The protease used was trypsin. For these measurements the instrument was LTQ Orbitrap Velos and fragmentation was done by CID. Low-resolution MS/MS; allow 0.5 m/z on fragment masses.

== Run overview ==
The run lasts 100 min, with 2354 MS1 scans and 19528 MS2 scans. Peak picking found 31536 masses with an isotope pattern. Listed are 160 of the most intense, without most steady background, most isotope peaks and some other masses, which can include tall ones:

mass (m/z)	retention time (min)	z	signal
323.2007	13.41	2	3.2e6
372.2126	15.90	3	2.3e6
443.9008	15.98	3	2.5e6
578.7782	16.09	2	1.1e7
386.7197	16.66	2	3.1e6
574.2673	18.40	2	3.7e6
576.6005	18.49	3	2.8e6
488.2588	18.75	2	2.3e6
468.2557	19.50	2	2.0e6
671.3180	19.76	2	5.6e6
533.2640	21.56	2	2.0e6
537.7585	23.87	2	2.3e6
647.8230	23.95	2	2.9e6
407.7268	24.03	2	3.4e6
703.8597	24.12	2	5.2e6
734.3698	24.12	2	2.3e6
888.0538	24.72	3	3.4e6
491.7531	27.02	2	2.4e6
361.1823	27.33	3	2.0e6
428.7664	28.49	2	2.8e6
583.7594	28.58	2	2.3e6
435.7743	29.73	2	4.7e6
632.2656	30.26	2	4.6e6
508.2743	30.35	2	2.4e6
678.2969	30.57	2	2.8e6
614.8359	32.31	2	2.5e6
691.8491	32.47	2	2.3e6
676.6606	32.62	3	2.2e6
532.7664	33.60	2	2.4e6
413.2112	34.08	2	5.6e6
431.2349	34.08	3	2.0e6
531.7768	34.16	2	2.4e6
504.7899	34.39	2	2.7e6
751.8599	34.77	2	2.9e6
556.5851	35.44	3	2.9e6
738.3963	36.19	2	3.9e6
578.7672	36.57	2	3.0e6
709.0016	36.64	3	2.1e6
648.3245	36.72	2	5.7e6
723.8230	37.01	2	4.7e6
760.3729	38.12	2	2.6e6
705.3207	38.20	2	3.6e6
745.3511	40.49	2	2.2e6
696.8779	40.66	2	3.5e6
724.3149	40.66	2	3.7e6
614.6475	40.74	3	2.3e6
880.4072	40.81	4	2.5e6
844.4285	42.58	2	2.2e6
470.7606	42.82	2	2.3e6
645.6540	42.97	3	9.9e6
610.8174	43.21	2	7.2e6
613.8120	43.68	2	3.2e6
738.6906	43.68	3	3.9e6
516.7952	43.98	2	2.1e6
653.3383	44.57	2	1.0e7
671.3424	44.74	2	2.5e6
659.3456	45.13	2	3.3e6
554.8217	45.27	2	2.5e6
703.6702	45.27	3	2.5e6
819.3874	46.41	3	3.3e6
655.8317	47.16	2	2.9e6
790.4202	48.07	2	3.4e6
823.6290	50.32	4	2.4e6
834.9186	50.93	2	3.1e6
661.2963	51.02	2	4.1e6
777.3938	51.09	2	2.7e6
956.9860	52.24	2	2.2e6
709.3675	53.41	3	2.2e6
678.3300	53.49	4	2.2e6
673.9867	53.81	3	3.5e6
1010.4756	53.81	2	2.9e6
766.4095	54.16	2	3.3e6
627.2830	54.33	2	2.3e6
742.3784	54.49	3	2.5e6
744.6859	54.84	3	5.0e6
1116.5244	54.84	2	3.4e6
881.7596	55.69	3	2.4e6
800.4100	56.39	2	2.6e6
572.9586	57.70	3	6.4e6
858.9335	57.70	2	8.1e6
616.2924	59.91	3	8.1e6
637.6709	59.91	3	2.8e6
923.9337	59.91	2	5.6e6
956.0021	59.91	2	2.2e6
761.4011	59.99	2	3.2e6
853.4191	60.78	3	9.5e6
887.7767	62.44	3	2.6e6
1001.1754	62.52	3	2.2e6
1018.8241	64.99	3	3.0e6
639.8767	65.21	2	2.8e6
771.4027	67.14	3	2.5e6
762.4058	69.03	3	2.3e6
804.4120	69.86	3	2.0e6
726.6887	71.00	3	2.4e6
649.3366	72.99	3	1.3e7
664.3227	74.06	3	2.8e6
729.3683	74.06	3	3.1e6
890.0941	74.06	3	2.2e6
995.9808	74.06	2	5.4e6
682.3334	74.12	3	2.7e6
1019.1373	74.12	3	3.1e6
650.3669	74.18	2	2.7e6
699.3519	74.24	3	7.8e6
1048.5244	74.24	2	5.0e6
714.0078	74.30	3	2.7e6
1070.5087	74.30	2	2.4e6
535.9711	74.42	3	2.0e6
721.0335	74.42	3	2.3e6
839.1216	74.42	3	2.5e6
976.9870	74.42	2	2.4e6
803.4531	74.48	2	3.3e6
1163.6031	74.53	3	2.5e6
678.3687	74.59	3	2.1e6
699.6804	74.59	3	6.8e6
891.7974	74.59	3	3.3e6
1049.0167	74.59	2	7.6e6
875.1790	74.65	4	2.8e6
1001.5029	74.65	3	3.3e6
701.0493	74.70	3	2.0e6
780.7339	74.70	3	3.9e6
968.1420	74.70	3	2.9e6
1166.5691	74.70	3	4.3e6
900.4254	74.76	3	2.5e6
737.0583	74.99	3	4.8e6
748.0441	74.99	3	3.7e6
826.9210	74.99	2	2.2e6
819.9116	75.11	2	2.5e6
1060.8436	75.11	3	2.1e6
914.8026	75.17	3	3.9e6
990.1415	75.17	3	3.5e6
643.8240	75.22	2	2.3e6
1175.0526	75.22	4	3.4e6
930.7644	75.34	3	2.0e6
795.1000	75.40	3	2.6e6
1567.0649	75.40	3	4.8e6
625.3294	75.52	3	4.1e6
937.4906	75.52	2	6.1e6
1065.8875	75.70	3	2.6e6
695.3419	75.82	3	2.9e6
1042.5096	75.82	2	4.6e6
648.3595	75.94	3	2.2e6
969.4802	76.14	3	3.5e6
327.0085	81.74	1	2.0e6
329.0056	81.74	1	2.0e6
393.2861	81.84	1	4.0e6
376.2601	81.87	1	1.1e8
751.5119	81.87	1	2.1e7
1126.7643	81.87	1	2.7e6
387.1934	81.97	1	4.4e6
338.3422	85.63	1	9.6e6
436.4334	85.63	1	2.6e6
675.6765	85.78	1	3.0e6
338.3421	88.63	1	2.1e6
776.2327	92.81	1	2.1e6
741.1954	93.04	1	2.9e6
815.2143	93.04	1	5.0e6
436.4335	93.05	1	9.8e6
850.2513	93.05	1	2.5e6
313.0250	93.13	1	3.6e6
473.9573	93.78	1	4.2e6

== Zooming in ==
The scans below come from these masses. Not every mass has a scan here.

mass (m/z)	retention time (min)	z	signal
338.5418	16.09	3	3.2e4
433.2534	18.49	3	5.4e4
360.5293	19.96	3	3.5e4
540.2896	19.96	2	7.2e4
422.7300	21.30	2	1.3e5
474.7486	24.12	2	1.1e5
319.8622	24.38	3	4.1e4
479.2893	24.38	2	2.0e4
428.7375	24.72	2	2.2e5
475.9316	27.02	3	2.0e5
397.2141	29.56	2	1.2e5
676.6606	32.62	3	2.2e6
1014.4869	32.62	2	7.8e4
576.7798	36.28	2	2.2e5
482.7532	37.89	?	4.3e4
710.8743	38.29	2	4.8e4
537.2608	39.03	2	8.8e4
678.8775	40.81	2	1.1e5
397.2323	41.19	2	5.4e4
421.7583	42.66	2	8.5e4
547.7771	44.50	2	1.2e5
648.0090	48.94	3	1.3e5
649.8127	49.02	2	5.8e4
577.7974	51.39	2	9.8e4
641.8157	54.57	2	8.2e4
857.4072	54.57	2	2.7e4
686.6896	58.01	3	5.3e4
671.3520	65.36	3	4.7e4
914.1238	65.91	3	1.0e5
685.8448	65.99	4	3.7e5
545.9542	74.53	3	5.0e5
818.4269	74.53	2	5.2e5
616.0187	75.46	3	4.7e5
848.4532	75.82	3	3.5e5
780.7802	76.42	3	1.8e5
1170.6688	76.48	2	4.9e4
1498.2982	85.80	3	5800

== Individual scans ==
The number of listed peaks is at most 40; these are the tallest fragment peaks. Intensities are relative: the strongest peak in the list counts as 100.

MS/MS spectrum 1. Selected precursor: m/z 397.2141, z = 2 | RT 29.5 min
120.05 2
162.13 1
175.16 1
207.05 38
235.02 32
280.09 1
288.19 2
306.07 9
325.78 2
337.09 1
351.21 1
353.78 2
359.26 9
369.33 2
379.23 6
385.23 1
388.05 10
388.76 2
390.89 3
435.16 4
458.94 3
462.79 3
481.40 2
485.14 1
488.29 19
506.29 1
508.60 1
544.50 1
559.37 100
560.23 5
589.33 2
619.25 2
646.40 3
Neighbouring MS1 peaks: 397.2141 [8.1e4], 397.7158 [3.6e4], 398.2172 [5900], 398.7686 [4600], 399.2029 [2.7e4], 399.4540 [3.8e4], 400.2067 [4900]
Peak annotations: 559.37 y5, 207.05 a2, 235.02 b2, 488.29 y4, 388.05 prec-H2O++, 306.07 b3, 359.26 y3, 560.23 y5 M+1, 435.16 b4
Sequence: SFAEALR [firm]

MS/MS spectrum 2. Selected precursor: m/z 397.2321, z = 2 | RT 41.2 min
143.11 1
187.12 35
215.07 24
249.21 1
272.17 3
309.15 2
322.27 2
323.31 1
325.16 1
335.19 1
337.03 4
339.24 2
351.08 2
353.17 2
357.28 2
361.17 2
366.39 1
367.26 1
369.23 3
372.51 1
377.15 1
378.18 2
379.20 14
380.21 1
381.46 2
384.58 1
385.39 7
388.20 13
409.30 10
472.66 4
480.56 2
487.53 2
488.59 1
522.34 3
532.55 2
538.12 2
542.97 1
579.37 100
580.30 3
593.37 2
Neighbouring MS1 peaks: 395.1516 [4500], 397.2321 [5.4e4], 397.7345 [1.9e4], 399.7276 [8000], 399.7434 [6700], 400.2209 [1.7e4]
Peak annotations: 579.37 y5, 187.12 a2, 215.07 b2, 388.20 prec-H2O++, 409.30 y3, 385.39 b4, 580.30 y5 M+1, 522.34 y4, 272.17 b3, 357.28 a4
Sequence: TLGLSFR [fair]

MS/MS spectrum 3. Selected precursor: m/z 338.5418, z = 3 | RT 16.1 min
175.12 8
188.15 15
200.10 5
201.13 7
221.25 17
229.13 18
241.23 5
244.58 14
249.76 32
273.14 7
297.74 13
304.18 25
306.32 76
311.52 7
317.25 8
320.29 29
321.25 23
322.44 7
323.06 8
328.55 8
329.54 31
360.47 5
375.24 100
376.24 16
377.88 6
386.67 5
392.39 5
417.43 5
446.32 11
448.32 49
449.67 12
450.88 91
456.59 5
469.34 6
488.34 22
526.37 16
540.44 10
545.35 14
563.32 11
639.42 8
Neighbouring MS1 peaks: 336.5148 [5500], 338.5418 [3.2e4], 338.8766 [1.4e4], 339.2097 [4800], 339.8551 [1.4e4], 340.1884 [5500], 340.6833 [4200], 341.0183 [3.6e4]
Peak annotations: 375.24 y3, 450.88 y8++, 320.29 b6++, 304.18 y2, 488.34 y4, 526.37 b5, 376.24 y3 M+1, 188.15 y3++, 244.58 y4++, 545.35 y5, 323.06 y6++, 639.42 b6, 175.12 y1, 273.14 y5++, 469.34 b4, 386.67 y7++
Sequence: IKQVGLAER [firm]

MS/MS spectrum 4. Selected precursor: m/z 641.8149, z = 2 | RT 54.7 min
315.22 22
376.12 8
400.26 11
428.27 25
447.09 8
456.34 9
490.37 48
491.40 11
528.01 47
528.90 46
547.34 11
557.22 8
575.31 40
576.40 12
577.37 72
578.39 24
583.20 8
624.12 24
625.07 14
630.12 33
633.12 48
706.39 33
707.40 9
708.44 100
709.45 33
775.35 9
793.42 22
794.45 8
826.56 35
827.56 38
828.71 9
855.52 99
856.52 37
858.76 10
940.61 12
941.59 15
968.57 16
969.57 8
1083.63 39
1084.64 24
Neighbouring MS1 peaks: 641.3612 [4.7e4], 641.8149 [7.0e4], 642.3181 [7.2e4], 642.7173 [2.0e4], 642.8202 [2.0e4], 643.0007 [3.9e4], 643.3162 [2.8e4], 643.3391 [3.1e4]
Peak annotations: 708.44 y6, 855.52 y7, 577.37 y5, 490.37 y4, 633.12 prec-H2O++, 575.31 b5, 1083.63 y9, 856.52 y7 M+1, 706.39 b6, 709.45 y6 M+1, 428.27 b4, 578.39 y5 M+1, 1084.64 y9 M+1, 315.22 b3, 793.42 b7, 968.57 y8, 576.40 b5 M+1, 547.34 a5, 491.40 y4 M+1, 400.26 a4, 775.35 b7-H2O, 707.40 b6 M+1, 969.57 y8 M+1, 794.45 b7 M+1, 557.22 b5-H2O
Sequence: AQDLFMSPAFR [firm]

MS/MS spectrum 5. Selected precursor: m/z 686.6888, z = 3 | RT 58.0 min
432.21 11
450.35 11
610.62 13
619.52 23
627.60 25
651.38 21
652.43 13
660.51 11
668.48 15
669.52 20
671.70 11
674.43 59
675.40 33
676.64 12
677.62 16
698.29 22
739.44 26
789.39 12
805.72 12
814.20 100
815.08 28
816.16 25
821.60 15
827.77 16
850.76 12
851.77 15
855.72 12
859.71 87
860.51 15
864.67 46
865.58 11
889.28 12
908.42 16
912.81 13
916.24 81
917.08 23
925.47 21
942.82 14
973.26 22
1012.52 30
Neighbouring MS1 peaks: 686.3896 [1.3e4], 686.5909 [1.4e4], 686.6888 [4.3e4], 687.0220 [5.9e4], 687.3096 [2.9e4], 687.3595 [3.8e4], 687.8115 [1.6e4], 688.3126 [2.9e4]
Peak annotations: 674.43 y6, 864.67 b17++, 675.40 y6 M+1, 619.52 b13++, 908.42 y8, 821.60 y7, 668.48 y13++, 942.82 b19++ or y18-H2O++, 855.72 b17-H2O++
Sequence: GVHNAMLGGVITSFPM(ox)VGVR [fair]

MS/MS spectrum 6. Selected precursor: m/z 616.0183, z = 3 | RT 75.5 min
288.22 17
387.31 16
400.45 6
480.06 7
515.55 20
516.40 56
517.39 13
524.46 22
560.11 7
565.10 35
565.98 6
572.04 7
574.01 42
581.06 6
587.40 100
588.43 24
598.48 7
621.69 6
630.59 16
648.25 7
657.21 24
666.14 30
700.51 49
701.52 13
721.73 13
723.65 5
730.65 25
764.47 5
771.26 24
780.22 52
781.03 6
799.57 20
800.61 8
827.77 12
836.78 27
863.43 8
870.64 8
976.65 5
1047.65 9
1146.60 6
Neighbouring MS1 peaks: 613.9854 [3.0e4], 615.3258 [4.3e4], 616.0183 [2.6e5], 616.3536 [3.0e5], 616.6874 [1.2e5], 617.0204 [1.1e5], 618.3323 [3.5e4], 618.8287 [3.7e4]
Peak annotations: 587.40 y5, 516.40 y4, 780.22 b15++, 700.51 y6, 574.01 b11++, 565.10 b11-H2O++, 666.14 b13++, 836.78 b16++, 730.65 b14++, 771.26 b15-H2O++, 657.21 b13-H2O++, 588.43 y5 M+1, 524.46 b10++, 799.57 y7, 515.55 b10-H2O++, 288.22 y2, 630.59 b12++, 387.31 y3, 517.39 y4 M+1, 701.52 y6 M+1, 721.73 b14-H2O++, 827.77 b16-H2O++, 1047.65 b10, 870.64 y8, 800.61 y7 M+1, 863.43 b8, 480.06 b9-H2O++, 1146.60 b11, 400.45 y7++, 976.65 b9, 764.47 b7
Sequence: SKDFNTAVLAVLAEVIR [firm]

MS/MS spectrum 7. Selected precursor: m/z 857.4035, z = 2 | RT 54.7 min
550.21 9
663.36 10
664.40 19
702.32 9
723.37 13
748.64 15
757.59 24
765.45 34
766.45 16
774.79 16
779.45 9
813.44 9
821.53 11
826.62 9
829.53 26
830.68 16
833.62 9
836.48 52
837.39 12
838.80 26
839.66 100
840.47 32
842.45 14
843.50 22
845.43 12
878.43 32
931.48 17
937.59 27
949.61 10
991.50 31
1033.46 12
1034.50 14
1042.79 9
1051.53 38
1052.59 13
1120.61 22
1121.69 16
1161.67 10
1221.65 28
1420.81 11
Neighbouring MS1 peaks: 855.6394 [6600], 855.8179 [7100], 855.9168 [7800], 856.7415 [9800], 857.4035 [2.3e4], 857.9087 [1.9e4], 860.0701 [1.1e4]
Peak annotations: 836.48 y7, 1051.53 y9, 765.45 y6, 878.43 b8, 1221.65 y11, 937.59 y8, 757.59 y13++, 664.40 y5, 931.48 b9-H2O, 766.45 y6 M+1, 1034.50 y9-NH3, 1052.59 y9 M+1, 1033.46 b10-NH3, 837.39 y7 M+1, 949.61 b9, 663.36 b6, 550.21 b5
Sequence: EAYEGLNTATNDFLR [firm]

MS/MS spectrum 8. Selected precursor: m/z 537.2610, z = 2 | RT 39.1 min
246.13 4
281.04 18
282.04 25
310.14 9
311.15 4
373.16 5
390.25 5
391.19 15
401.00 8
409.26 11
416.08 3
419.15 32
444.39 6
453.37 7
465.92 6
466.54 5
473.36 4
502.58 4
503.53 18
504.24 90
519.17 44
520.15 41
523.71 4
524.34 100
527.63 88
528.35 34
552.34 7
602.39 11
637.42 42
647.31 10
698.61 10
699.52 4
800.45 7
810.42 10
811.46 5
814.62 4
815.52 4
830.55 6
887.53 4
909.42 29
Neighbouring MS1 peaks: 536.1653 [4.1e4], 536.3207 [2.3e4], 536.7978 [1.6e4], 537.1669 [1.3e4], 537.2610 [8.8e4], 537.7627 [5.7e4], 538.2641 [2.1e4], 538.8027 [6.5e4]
Peak annotations: 524.34 y4, 637.42 y5, 528.35 prec-H2O++, 419.15 b4-H2O, 909.42 b8-H2O, 391.19 y3-H2O, 409.26 y3, 647.31 b6-H2O, 810.42 b7-H2O, 401.00 y6++, 444.39 y7++, 811.46 b7-H2O M+1, 887.53 y7
Sequence: EGSYIDYVK [firm]

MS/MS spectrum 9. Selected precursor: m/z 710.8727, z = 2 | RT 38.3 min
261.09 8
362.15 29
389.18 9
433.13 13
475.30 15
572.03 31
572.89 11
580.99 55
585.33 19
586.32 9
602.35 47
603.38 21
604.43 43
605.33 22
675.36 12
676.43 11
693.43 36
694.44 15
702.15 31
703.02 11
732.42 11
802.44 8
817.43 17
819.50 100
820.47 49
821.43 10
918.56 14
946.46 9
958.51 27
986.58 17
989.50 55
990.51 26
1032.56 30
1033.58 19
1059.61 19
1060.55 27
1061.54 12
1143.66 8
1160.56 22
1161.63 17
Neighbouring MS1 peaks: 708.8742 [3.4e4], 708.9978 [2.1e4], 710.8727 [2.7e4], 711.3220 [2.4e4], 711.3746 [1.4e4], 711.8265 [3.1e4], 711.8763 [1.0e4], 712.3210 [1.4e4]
Peak annotations: 819.50 y7, 580.99 y10++, 820.47 y7 M+1, 602.35 b5, 604.43 y5, 702.15 prec-H2O++, 1032.56 y9, 362.15 y3, 605.33 y5 M+1, 1160.56 y10 or b10, 603.38 b5 M+1, 585.33 b5-NH3, 1059.61 b9, 1033.58 y9 M+1, 817.43 b7, 475.30 y4, 918.56 y8, 732.42 y6, 389.18 b3, 946.46 b8, 802.44 y7-NH3, 261.09 y2 or b2
Sequence: FIQNVSQELTNK [firm]

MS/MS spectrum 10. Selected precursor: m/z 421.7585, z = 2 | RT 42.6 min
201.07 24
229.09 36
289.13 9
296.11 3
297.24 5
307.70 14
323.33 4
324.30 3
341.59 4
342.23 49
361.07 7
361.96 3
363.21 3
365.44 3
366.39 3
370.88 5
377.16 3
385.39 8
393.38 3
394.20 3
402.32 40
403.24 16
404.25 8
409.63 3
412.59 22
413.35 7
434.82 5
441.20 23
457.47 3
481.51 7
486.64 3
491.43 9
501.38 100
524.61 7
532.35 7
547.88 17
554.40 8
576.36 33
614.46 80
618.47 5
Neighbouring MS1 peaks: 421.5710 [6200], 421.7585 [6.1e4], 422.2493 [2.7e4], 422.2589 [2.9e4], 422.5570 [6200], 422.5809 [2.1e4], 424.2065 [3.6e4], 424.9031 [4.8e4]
Peak annotations: 501.38 y4, 614.46 y5, 342.23 b3, 402.32 y3, 229.09 b2, 201.07 a2, 441.20 b4, 412.59 prec-H2O++, 307.70 y5++, 289.13 y2, 554.40 b5
Sequence: DLIVLNR [good]

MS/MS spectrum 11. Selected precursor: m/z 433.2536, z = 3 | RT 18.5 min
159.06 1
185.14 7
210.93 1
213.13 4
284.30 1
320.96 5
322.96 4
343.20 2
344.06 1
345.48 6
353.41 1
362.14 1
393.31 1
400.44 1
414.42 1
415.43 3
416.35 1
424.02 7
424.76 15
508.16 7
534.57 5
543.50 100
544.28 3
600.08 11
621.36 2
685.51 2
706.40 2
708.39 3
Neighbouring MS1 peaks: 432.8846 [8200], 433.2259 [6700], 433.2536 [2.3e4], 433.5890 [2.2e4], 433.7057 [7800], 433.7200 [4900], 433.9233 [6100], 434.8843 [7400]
Peak annotations: 543.50 y10++, 600.08 y11++, 185.14 a2, 508.16 y9++, 213.13 b2, 685.51 y6, 343.20 y6++
Sequence: VIANNTPAELKK [good]

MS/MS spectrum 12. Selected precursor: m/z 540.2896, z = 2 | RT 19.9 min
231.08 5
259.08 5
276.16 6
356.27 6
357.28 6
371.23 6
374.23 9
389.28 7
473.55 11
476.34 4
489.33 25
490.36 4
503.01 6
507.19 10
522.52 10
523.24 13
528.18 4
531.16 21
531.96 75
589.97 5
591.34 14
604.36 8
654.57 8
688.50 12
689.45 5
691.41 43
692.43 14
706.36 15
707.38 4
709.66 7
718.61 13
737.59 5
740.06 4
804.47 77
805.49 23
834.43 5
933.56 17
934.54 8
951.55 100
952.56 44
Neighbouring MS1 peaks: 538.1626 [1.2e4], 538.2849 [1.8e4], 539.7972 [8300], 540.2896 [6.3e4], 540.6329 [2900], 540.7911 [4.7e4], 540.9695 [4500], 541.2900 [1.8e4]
Peak annotations: 951.55 y8, 804.47 y7, 952.56 y8 M+1, 691.41 y6, 489.33 y4, 805.49 y7 M+1, 531.16 prec-H2O++, 933.56 b8, 706.36 b6, 591.34 b5, 692.43 y6 M+1, 688.50 b6-H2O, 374.23 y3, 604.36 y5, 389.28 b3, 371.23 b3-H2O, 356.27 y3-H2O, 276.16 b2, 259.08 b2-NH3, 834.43 b7, 707.38 b6 M+1, 476.34 b4, 490.36 y4 M+1
Sequence: KFISDDQVK [firm]

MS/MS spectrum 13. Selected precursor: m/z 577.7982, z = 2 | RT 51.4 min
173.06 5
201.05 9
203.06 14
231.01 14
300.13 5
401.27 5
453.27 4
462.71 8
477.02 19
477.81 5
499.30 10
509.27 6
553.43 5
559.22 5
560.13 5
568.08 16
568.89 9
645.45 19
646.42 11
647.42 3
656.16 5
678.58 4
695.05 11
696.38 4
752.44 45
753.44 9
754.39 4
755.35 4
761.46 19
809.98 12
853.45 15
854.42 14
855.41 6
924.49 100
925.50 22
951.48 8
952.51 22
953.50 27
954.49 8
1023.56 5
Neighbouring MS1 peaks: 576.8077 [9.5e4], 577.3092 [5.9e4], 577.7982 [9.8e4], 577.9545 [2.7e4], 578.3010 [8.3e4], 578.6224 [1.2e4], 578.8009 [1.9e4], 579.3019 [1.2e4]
Peak annotations: 924.49 y8, 925.50 y8 M+1, 761.46 y7, 231.01 b2, 203.06 a2, 646.42 y6, 499.30 y5, 462.71 y8++, 951.48 b8, 509.27 b4, 656.16 b5, 1023.56 y9, 647.42 y6 M+1
Sequence: MVYDFPVVGK [firm]

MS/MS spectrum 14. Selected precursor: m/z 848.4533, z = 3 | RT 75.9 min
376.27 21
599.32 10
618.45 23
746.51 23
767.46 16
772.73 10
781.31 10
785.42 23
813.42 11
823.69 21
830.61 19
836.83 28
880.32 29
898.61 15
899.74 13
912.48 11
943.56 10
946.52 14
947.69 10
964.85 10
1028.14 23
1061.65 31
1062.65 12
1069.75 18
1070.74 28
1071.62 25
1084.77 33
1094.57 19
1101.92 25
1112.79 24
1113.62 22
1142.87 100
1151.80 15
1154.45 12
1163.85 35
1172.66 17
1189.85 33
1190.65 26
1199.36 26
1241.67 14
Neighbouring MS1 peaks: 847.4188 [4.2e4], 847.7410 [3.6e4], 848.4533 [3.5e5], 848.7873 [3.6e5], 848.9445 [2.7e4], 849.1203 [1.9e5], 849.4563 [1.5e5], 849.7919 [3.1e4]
Peak annotations: 1142.87 y21-H2O++, 1163.85 b21++, 1084.77 b19++, 1189.85 y11, 1061.65 y10, 880.32 y16++, 1190.65 y11 M+1, 1199.36 b22++, 1112.79 b10, 618.45 y6, 746.51 y7, 785.42 b7, 1028.14 b18++, 376.27 y4, 823.69 y15++, 1172.66 y11-NH3, 767.46 b7-H2O, 898.61 b8, 1151.80 y21++, 1241.67 b11, 946.52 y9, 1062.65 y10 M+1, 599.32 b5, 947.69 y9 M+1
Sequence: IQDEISVITLELQDVTQELGTAK [firm]

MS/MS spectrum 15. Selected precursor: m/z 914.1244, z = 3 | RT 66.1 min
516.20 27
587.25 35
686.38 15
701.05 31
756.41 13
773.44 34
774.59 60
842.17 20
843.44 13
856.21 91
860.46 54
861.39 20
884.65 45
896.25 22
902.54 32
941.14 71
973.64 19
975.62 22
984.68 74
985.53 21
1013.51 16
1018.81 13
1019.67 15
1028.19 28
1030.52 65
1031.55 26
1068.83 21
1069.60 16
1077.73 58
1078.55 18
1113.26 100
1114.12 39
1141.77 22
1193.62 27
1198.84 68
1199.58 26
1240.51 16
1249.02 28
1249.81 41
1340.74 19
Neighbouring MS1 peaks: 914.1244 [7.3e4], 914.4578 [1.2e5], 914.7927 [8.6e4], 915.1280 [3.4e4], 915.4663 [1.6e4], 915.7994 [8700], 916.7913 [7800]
Peak annotations: 1113.26 b21++, 856.21 b15++, 984.68 b18++, 941.14 b17++, 1198.84 b23++, 1030.52 y11, 774.59 b14++, 1077.73 b20++, 860.46 y9, 884.65 b16++, 587.25 y6, 773.44 y8, 701.05 b13++, 1028.19 b19++, 1249.02 b24++, 1193.62 y12, 516.20 y5, 1199.58 y23++ or b11-NH3, 1031.55 y11 M+1, 975.62 b18-H2O++, 1141.77 b22++, 861.39 y9 M+1, 1340.74 y13, 973.64 y10, 1013.51 y11-NH3, 686.38 y7, 843.44 y9-NH3, 756.41 y8-NH3
Sequence: NIDKDHSGVYSLAFYGLSSVAGNTPK [firm]

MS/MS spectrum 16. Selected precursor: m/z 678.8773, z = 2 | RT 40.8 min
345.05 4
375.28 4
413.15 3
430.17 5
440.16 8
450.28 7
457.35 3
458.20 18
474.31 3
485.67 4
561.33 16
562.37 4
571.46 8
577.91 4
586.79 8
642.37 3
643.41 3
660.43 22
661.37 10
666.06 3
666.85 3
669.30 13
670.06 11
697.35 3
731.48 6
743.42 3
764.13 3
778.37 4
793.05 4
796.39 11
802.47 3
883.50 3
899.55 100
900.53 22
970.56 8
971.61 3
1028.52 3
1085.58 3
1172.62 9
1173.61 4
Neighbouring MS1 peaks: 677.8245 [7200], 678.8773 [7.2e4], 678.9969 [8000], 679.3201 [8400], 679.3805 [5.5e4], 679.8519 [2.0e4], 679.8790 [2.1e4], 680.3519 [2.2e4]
Peak annotations: -
Sequence: not identified

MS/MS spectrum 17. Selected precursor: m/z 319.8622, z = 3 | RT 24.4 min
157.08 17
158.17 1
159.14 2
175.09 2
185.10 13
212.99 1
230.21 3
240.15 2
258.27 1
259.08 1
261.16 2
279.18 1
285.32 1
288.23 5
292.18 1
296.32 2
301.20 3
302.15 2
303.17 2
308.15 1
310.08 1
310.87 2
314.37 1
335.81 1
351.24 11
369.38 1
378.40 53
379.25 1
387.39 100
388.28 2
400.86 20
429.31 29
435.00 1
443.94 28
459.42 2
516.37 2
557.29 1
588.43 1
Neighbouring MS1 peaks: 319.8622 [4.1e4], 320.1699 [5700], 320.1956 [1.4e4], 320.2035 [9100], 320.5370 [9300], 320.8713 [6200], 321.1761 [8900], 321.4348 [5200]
Peak annotations: 387.39 y6++, 378.40 y6-H2O++, 443.94 y7++, 157.08 a2 or y1-H2O, 185.10 b2, 288.23 y2
Sequence: ALEKDLIR [firm]

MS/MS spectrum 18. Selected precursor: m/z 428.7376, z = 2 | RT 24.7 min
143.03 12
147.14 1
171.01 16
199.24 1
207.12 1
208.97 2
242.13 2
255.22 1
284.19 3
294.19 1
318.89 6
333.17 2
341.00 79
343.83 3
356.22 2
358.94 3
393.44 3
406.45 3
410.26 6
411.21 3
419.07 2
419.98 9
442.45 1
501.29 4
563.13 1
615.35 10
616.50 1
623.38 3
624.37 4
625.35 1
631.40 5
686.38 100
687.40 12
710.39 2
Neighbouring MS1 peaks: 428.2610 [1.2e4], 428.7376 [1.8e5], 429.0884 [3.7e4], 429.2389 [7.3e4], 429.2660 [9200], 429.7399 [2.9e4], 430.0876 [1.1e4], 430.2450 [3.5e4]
Peak annotations: 686.38 y6, 171.01 b2, 687.40 y6 M+1, 143.03 a2, 615.35 y5, 419.98 prec-H2O++, 410.26 b5-NH3, 501.29 y4, 393.44 y7++, 343.83 y6++, 356.22 b4, 242.13 b3, 333.17 y2, 710.39 b7, 147.14 y1, 616.50 y5 M+1
Sequence: AVANAPWK [good]

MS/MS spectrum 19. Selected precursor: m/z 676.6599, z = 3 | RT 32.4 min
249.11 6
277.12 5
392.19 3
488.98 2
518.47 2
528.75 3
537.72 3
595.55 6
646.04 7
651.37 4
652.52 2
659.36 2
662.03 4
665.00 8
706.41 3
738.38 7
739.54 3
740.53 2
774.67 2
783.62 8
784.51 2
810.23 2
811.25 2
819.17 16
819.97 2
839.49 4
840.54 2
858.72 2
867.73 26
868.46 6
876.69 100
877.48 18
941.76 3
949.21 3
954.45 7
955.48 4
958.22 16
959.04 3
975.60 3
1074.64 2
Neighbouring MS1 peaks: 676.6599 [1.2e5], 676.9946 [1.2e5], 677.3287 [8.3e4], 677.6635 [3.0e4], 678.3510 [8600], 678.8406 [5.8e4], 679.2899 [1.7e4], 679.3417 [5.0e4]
Peak annotations: 876.69 y16++, 867.73 y16-H2O++ or b16++, 819.17 y15++, 958.22 y17++, 783.62 y14++, 954.45 y8, 738.38 y6, 646.04 b12++, 249.11 a2, 595.55 b11++, 662.03 y12++, 839.49 y7, 955.48 y8 M+1, 651.37 y5, 739.54 y6 M+1, 941.76 b17++, 706.41 b6, 975.60 b9, 392.19 b3, 840.54 y7 M+1, 1074.64 b10, 652.52 y5 M+1
Sequence: IYDASRPATVDTSDQNFK [firm]

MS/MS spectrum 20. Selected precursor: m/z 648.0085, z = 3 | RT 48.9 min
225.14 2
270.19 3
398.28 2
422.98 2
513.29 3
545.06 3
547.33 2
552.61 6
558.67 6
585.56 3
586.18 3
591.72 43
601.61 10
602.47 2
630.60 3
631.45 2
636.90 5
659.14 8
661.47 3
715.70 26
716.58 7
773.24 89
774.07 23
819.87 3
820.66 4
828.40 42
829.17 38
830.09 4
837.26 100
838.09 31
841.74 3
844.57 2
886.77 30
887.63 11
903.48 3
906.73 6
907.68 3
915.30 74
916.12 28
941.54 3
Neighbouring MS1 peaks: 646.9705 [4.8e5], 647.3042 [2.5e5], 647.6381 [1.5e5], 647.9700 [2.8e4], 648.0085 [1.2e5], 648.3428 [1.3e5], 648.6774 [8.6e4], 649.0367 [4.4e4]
Peak annotations: 837.26 y14++, 773.24 y13++, 915.30 y16++, 591.72 y15+++, 886.77 y15++, 715.70 y12++, 601.61 y10++, 659.14 y11++, 545.06 y9++, 270.19 b3, 941.54 y8-H2O, 513.29 b5, 844.57 y7, 398.28 b4, 422.98 y7++
Sequence: LGVQDLDIEDEQVVNKK [firm]

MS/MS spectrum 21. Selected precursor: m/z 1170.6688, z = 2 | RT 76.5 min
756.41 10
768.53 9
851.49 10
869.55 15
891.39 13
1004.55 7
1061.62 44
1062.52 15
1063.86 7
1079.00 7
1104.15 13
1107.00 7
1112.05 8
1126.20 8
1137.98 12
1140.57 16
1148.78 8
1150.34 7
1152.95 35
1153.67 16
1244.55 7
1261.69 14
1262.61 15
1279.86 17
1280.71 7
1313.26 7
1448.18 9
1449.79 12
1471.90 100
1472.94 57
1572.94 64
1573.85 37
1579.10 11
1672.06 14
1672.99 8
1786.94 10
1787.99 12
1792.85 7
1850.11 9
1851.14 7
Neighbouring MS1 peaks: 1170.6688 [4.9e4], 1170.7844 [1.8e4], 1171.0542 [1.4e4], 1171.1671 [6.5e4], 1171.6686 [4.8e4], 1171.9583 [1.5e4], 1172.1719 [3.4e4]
Peak annotations: 1471.90 y15, 1572.94 y16, 1472.94 y15 M+1, 1061.62 y11, 1573.85 y16 M+1, 1279.86 b12, 1062.52 y11 M+1, 869.55 b8, 1672.06 y17, 1261.69 y13, 891.39 y9, 1104.15 y22-H2O++, 1787.99 y18 M+1, 1449.79 b14, 1579.10 b15, 1786.94 y18, 851.49 b8-H2O, 768.53 b7, 1850.11 b18, 1148.78 b11-H2O, 1672.99 y17 M+1, 1280.71 b12 M+1, 1004.55 y10, 1851.14 b18 M+1, 1244.55 y13-NH3, 1063.86 y21++, 1792.85 b17
Sequence: DVLLLDVTPLSLGIETLGGVSTK [firm]

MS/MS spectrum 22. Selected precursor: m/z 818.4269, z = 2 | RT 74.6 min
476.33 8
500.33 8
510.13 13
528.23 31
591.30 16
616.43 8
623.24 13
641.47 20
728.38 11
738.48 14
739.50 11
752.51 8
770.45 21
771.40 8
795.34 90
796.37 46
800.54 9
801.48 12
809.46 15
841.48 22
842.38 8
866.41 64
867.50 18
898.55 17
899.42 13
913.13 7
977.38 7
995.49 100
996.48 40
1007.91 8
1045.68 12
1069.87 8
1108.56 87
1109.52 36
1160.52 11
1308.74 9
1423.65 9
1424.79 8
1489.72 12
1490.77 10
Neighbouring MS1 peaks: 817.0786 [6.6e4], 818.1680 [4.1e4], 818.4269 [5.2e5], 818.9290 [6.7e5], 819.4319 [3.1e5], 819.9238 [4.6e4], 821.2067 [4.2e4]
Peak annotations: 995.49 y9, 795.34 y7, 1108.56 y10, 866.41 y8, 796.37 y7 M+1, 996.48 y9 M+1, 1109.52 y10 M+1, 528.23 b5, 841.48 b8, 770.45 b7, 641.47 b6, 867.50 y8 M+1, 898.55 b9, 591.30 y5, 809.46 prec-H2O++, 738.48 y6, 623.24 b6-H2O, 1489.72 b14, 1045.68 b10, 1160.52 b11, 1490.77 b14 M+1, 1308.74 y12, 1423.65 y13, 771.40 b7 M+1, 476.33 y4, 1424.79 y13 M+1, 842.38 b8 M+1, 752.51 b7-H2O, 500.33 a5, 977.38 y9-H2O
Sequence: VLDSLIEAGFDSLEK [firm]

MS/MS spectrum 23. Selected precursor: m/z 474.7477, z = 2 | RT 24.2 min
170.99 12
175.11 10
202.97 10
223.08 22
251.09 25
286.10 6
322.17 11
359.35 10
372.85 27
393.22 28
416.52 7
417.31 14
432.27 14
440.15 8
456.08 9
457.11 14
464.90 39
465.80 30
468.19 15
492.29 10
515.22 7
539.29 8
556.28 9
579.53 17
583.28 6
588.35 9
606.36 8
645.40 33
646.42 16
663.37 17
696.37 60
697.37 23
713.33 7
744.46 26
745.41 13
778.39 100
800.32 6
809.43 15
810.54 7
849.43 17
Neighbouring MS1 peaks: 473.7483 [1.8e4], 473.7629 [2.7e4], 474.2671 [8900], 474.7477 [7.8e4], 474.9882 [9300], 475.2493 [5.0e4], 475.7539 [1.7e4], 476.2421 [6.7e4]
Peak annotations: 778.39 y7, 393.22 y3, 849.43 y8, 663.37 y6, 457.11 b5, 170.99 b2, 322.17 y2, 175.11 y1, 492.29 y4, 556.28 b6, 588.35 y5-H2O, 606.36 y5, 440.15 b5-NH3, 539.29 b6-NH3, 286.10 b3
Sequence: VADGNVAFR [firm]

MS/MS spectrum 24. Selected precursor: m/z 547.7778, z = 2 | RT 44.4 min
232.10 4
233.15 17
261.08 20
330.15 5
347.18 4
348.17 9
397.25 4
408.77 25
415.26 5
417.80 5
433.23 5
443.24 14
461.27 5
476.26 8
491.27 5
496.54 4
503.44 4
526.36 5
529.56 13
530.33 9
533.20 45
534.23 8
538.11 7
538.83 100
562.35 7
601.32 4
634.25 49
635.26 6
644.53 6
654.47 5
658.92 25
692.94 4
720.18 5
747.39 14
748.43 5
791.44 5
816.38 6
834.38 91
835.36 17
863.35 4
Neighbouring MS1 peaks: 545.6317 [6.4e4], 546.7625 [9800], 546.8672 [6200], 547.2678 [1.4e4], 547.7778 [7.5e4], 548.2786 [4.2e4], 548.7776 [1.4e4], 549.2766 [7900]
Peak annotations: 538.83 prec-H2O++, 834.38 y8, 634.25 y6, 533.20 y5, 408.77 y8-H2O++, 261.08 b2, 233.15 a2, 835.36 y8 M+1, 443.24 b4-H2O, 747.39 y7, 348.17 b3, 534.23 y5 M+1, 476.26 y4, 562.35 b5, 635.26 y6 M+1, 816.38 y8-H2O, 461.27 b4, 491.27 y9++, 433.23 a4, 417.80 y8++, 232.10 y2, 863.35 b8, 601.32 b6-H2O, 347.18 y3
Sequence: LFSLTGEDGR [firm]

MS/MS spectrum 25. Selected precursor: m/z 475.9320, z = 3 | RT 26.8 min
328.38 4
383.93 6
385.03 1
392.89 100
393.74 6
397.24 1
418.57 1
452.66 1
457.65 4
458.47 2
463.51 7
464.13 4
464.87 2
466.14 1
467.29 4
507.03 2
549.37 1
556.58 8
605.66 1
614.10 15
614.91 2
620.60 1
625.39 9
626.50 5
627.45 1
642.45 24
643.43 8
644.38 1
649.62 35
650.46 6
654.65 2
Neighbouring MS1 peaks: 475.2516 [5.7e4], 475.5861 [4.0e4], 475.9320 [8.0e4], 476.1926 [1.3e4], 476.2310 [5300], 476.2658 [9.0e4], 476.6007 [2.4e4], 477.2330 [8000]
Peak annotations: 392.89 y6++, 649.62 y11++, 642.45 b6, 614.10 y10++, 625.39 b6-NH3, 643.43 b6 M+1, 556.58 y9++, 328.38 y5++
Sequence: KADVIDERNPLR [firm]

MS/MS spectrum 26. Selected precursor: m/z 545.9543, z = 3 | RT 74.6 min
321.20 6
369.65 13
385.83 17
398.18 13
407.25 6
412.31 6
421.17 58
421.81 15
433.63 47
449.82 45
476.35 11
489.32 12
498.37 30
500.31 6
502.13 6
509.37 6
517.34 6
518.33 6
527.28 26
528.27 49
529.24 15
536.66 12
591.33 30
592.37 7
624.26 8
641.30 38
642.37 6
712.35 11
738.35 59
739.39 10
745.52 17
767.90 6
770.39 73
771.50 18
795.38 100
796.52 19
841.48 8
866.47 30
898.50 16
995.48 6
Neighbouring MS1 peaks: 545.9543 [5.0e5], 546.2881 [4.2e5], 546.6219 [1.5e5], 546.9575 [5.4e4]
Same neutral mass as scan 22, in a different charge state and at about the same time. The peaks in common include scan 22's b8, b9, y4, y5, y6, y7, y8 and y9.
Peak annotations: 795.38 y7, 770.39 b7, 738.35 y6, 421.17 b8++, 528.27 b5, 433.63 y8++, 449.82 b9++, 641.30 b6, 866.47 y8, 591.33 y5, 498.37 y9++, 796.52 y7 M+1, 771.50 b7 M+1, 745.52 b14++, 385.83 b7++, 898.50 b9, 529.24 b5 M+1, 369.65 y6++, 398.18 y7++, 489.32 y9-H2O++, 476.35 y4, 712.35 y13++, 739.39 y6 M+1, 624.26 b12++, 841.48 b8, 592.37 y5 M+1, 642.37 b6 M+1, 995.48 y9, 412.31 b8-H2O++, 500.31 a5, 321.20 b6++
Sequence: VLDSLIEAGFDSLEK [firm]

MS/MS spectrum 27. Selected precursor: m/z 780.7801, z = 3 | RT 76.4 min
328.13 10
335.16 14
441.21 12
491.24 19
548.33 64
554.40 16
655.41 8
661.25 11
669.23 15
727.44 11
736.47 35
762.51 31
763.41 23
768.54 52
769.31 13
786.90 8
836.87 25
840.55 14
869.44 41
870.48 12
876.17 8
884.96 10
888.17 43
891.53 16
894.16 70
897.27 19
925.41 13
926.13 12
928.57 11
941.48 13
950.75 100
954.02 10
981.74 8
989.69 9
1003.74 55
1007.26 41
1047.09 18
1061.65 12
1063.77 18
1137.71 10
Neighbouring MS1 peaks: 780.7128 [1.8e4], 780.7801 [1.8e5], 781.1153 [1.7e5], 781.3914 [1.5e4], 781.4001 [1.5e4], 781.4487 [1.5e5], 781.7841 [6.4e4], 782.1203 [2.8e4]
Same neutral mass as scan 21, at another charge and at about the same time. The peaks in common include scan 21's b7, b8, y9, y11 and y21++.
Peak annotations: 950.75 y19++, 894.16 y18++, 548.33 y6, 1003.74 b20++, 768.54 b7, 888.17 b17-H2O++, 1007.26 y20++, 869.44 b8, 736.47 y15++, 762.51 y8, 836.87 y17++, 897.27 b17++, 491.24 y5, 1047.09 b21++, 1063.77 y21++, 554.40 b5, 891.53 y9, 669.23 b13++ or b6, 335.16 y3, 840.55 b16++, 925.41 b18++, 870.48 b8 M+1, 441.21 b4, 1061.65 y11, 661.25 y7, 954.02 b19++, 328.13 b3, 786.90 y16++
Sequence: DVLLLDVTPLSLGIETLGGVSTK [firm]

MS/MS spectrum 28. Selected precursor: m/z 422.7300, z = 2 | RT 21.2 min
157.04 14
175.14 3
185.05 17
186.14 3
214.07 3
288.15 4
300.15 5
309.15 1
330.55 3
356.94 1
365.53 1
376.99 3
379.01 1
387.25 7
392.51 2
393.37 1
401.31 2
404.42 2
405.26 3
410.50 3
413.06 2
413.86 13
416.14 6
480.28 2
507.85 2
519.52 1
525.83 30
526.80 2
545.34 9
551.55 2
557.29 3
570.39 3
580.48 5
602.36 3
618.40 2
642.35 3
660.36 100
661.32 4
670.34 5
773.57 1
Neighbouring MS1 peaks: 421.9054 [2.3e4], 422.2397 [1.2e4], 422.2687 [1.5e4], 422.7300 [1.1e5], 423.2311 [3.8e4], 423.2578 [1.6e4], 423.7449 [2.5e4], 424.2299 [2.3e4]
Peak annotations: 660.36 y5, 185.05 b2, 157.04 a2 or y1-H2O, 413.86 prec-H2O++, 545.34 y4, 387.25 y6++, 416.14 y3, 670.34 b6, 300.15 b3, 288.15 y2, 661.32 y5 M+1, 175.14 y1, 557.29 b5
Sequence: ALDEQIR [firm]

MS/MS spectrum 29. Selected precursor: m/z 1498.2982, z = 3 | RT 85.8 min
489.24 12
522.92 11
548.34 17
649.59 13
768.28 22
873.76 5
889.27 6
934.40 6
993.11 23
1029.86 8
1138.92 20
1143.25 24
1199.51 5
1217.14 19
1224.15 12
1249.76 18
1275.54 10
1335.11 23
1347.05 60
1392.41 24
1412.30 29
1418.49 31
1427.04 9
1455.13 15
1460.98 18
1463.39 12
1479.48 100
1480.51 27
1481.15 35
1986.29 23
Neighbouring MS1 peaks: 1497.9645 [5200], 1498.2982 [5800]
Peak annotations: -
Sequence: unidentified

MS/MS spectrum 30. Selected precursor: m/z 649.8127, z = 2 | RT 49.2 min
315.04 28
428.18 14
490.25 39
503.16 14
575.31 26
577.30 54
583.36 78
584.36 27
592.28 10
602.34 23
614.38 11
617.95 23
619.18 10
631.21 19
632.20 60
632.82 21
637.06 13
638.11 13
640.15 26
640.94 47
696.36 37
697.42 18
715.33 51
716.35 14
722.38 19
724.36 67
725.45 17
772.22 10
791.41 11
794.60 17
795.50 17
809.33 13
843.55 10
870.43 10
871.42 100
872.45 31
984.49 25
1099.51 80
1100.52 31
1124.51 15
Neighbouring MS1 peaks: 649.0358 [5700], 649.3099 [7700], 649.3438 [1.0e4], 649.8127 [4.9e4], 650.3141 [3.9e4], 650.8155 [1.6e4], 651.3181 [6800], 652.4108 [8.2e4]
Relative to scan 4, the neutral mass is about 16.00 Da heavier. The peaks in common include scan 4's b3, b4, b5, y4 and y5. Shifted by that mass: that scan's b6 to 722.38, b7 to 809.33, y6 to 724.36, y7 to 871.42, y8 to 984.49.
Peak annotations: 871.42 y7, 1099.51 y9, 724.36 y6, 577.30 y5, 640.94 prec-H2O++, 490.25 y4, 872.45 y7 M+1, 1100.52 y9 M+1, 315.04 b3, 575.31 b5, 984.49 y8, 722.38 b6, 725.45 y6 M+1, 1124.51 b10, 428.18 b4, 809.33 b7, 614.38 y10++, 791.41 b7-H2O
Sequence: AQDLFM(ox)SPAFR [firm]

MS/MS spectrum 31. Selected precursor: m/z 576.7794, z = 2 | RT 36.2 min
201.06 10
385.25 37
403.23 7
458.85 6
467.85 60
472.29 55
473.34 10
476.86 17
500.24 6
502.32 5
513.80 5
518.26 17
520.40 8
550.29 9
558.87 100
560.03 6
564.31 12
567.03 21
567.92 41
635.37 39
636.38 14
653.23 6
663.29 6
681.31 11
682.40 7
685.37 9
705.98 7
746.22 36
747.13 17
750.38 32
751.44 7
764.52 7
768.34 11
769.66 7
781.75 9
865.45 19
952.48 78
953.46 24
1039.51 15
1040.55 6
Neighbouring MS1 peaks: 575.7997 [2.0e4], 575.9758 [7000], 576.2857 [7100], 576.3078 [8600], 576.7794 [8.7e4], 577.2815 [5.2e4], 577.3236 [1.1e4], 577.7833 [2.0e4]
Peak annotations: 952.48 y8, 467.85 y8-H2O++, 472.29 y4, 567.92 prec-H2O++, 635.37 y5, 385.25 y3, 750.38 y6, 953.46 y8 M+1, 865.45 y7, 518.26 b5, 476.86 y8++, 1039.51 y9, 636.38 y5 M+1, 681.31 b6, 768.34 b7, 201.06 b2, 473.34 y4 M+1, 520.40 y9++, 751.44 y6 M+1, 403.23 b4, 663.29 b6-H2O, 653.23 a6, 500.24 b5-H2O, 1040.55 y9 M+1
Sequence: LSSDDYSPLR [firm]

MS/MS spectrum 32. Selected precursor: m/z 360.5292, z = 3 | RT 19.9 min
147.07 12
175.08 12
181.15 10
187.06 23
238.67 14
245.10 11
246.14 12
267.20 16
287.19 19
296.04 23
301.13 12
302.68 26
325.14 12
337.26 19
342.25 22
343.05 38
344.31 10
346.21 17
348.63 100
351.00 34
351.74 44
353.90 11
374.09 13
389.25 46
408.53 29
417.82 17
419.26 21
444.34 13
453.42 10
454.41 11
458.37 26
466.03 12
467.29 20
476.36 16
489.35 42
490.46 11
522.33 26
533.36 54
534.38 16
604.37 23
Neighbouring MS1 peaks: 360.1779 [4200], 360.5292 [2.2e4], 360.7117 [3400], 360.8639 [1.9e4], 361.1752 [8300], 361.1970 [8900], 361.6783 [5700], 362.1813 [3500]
The same neutral mass as scan 12, at another charge and at about the same time. Shared peaks include scan 12's b3, y4 and y5.
Peak annotations: 389.25 b3, 489.35 y4, 458.37 b8-H2O++ or b4-H2O, 302.68 y5++, 604.37 y5, 467.29 b8++ or y8-H2O++, 346.21 y6++, 417.82 b7++, 476.36 b4 or y8++, 238.67 b4++, 147.07 y1, 246.14 y2, 353.90 b6++, 245.10 y4++, 490.46 y4 M+1
Sequence: KFISDDQVK [firm]

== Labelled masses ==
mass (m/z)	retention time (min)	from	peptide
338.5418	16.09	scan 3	IKQVGLAER
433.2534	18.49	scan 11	VIANNTPAELKK
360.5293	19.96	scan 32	KFISDDQVK
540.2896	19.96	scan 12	KFISDDQVK
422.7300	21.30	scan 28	ALDEQIR
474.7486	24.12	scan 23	VADGNVAFR
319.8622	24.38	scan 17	ALEKDLIR
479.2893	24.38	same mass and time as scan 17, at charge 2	ALEKDLIR
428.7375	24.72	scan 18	AVANAPWK
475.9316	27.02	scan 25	KADVIDERNPLR
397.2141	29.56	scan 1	SFAEALR
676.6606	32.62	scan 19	IYDASRPATVDTSDQNFK
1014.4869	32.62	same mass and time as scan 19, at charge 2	IYDASRPATVDTSDQNFK
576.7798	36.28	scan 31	LSSDDYSPLR
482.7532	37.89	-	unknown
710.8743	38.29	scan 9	FIQNVSQELTNK
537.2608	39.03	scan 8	EGSYIDYVK
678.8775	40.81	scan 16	unknown
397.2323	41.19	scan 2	TLGLSFR (uncertain)
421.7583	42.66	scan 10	DLIVLNR
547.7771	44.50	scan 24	LFSLTGEDGR
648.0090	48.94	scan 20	LGVQDLDIEDEQVVNKK
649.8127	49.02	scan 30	AQDLFM(ox)SPAFR
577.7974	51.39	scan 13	MVYDFPVVGK
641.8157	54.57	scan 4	AQDLFMSPAFR
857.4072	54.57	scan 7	EAYEGLNTATNDFLR
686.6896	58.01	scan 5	GVHNAMLGGVITSFPM(ox)VGVR (uncertain)
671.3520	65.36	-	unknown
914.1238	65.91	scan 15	NIDKDHSGVYSLAFYGLSSVAGNTPK
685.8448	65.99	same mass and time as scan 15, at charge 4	NIDKDHSGVYSLAFYGLSSVAGNTPK
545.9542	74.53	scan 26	VLDSLIEAGFDSLEK
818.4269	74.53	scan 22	VLDSLIEAGFDSLEK
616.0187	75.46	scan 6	SKDFNTAVLAVLAEVIR
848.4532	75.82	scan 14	IQDEISVITLELQDVTQELGTAK
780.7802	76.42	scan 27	DVLLLDVTPLSLGIETLGGVSTK
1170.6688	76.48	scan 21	DVLLLDVTPLSLGIETLGGVSTK
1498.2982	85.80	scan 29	unknown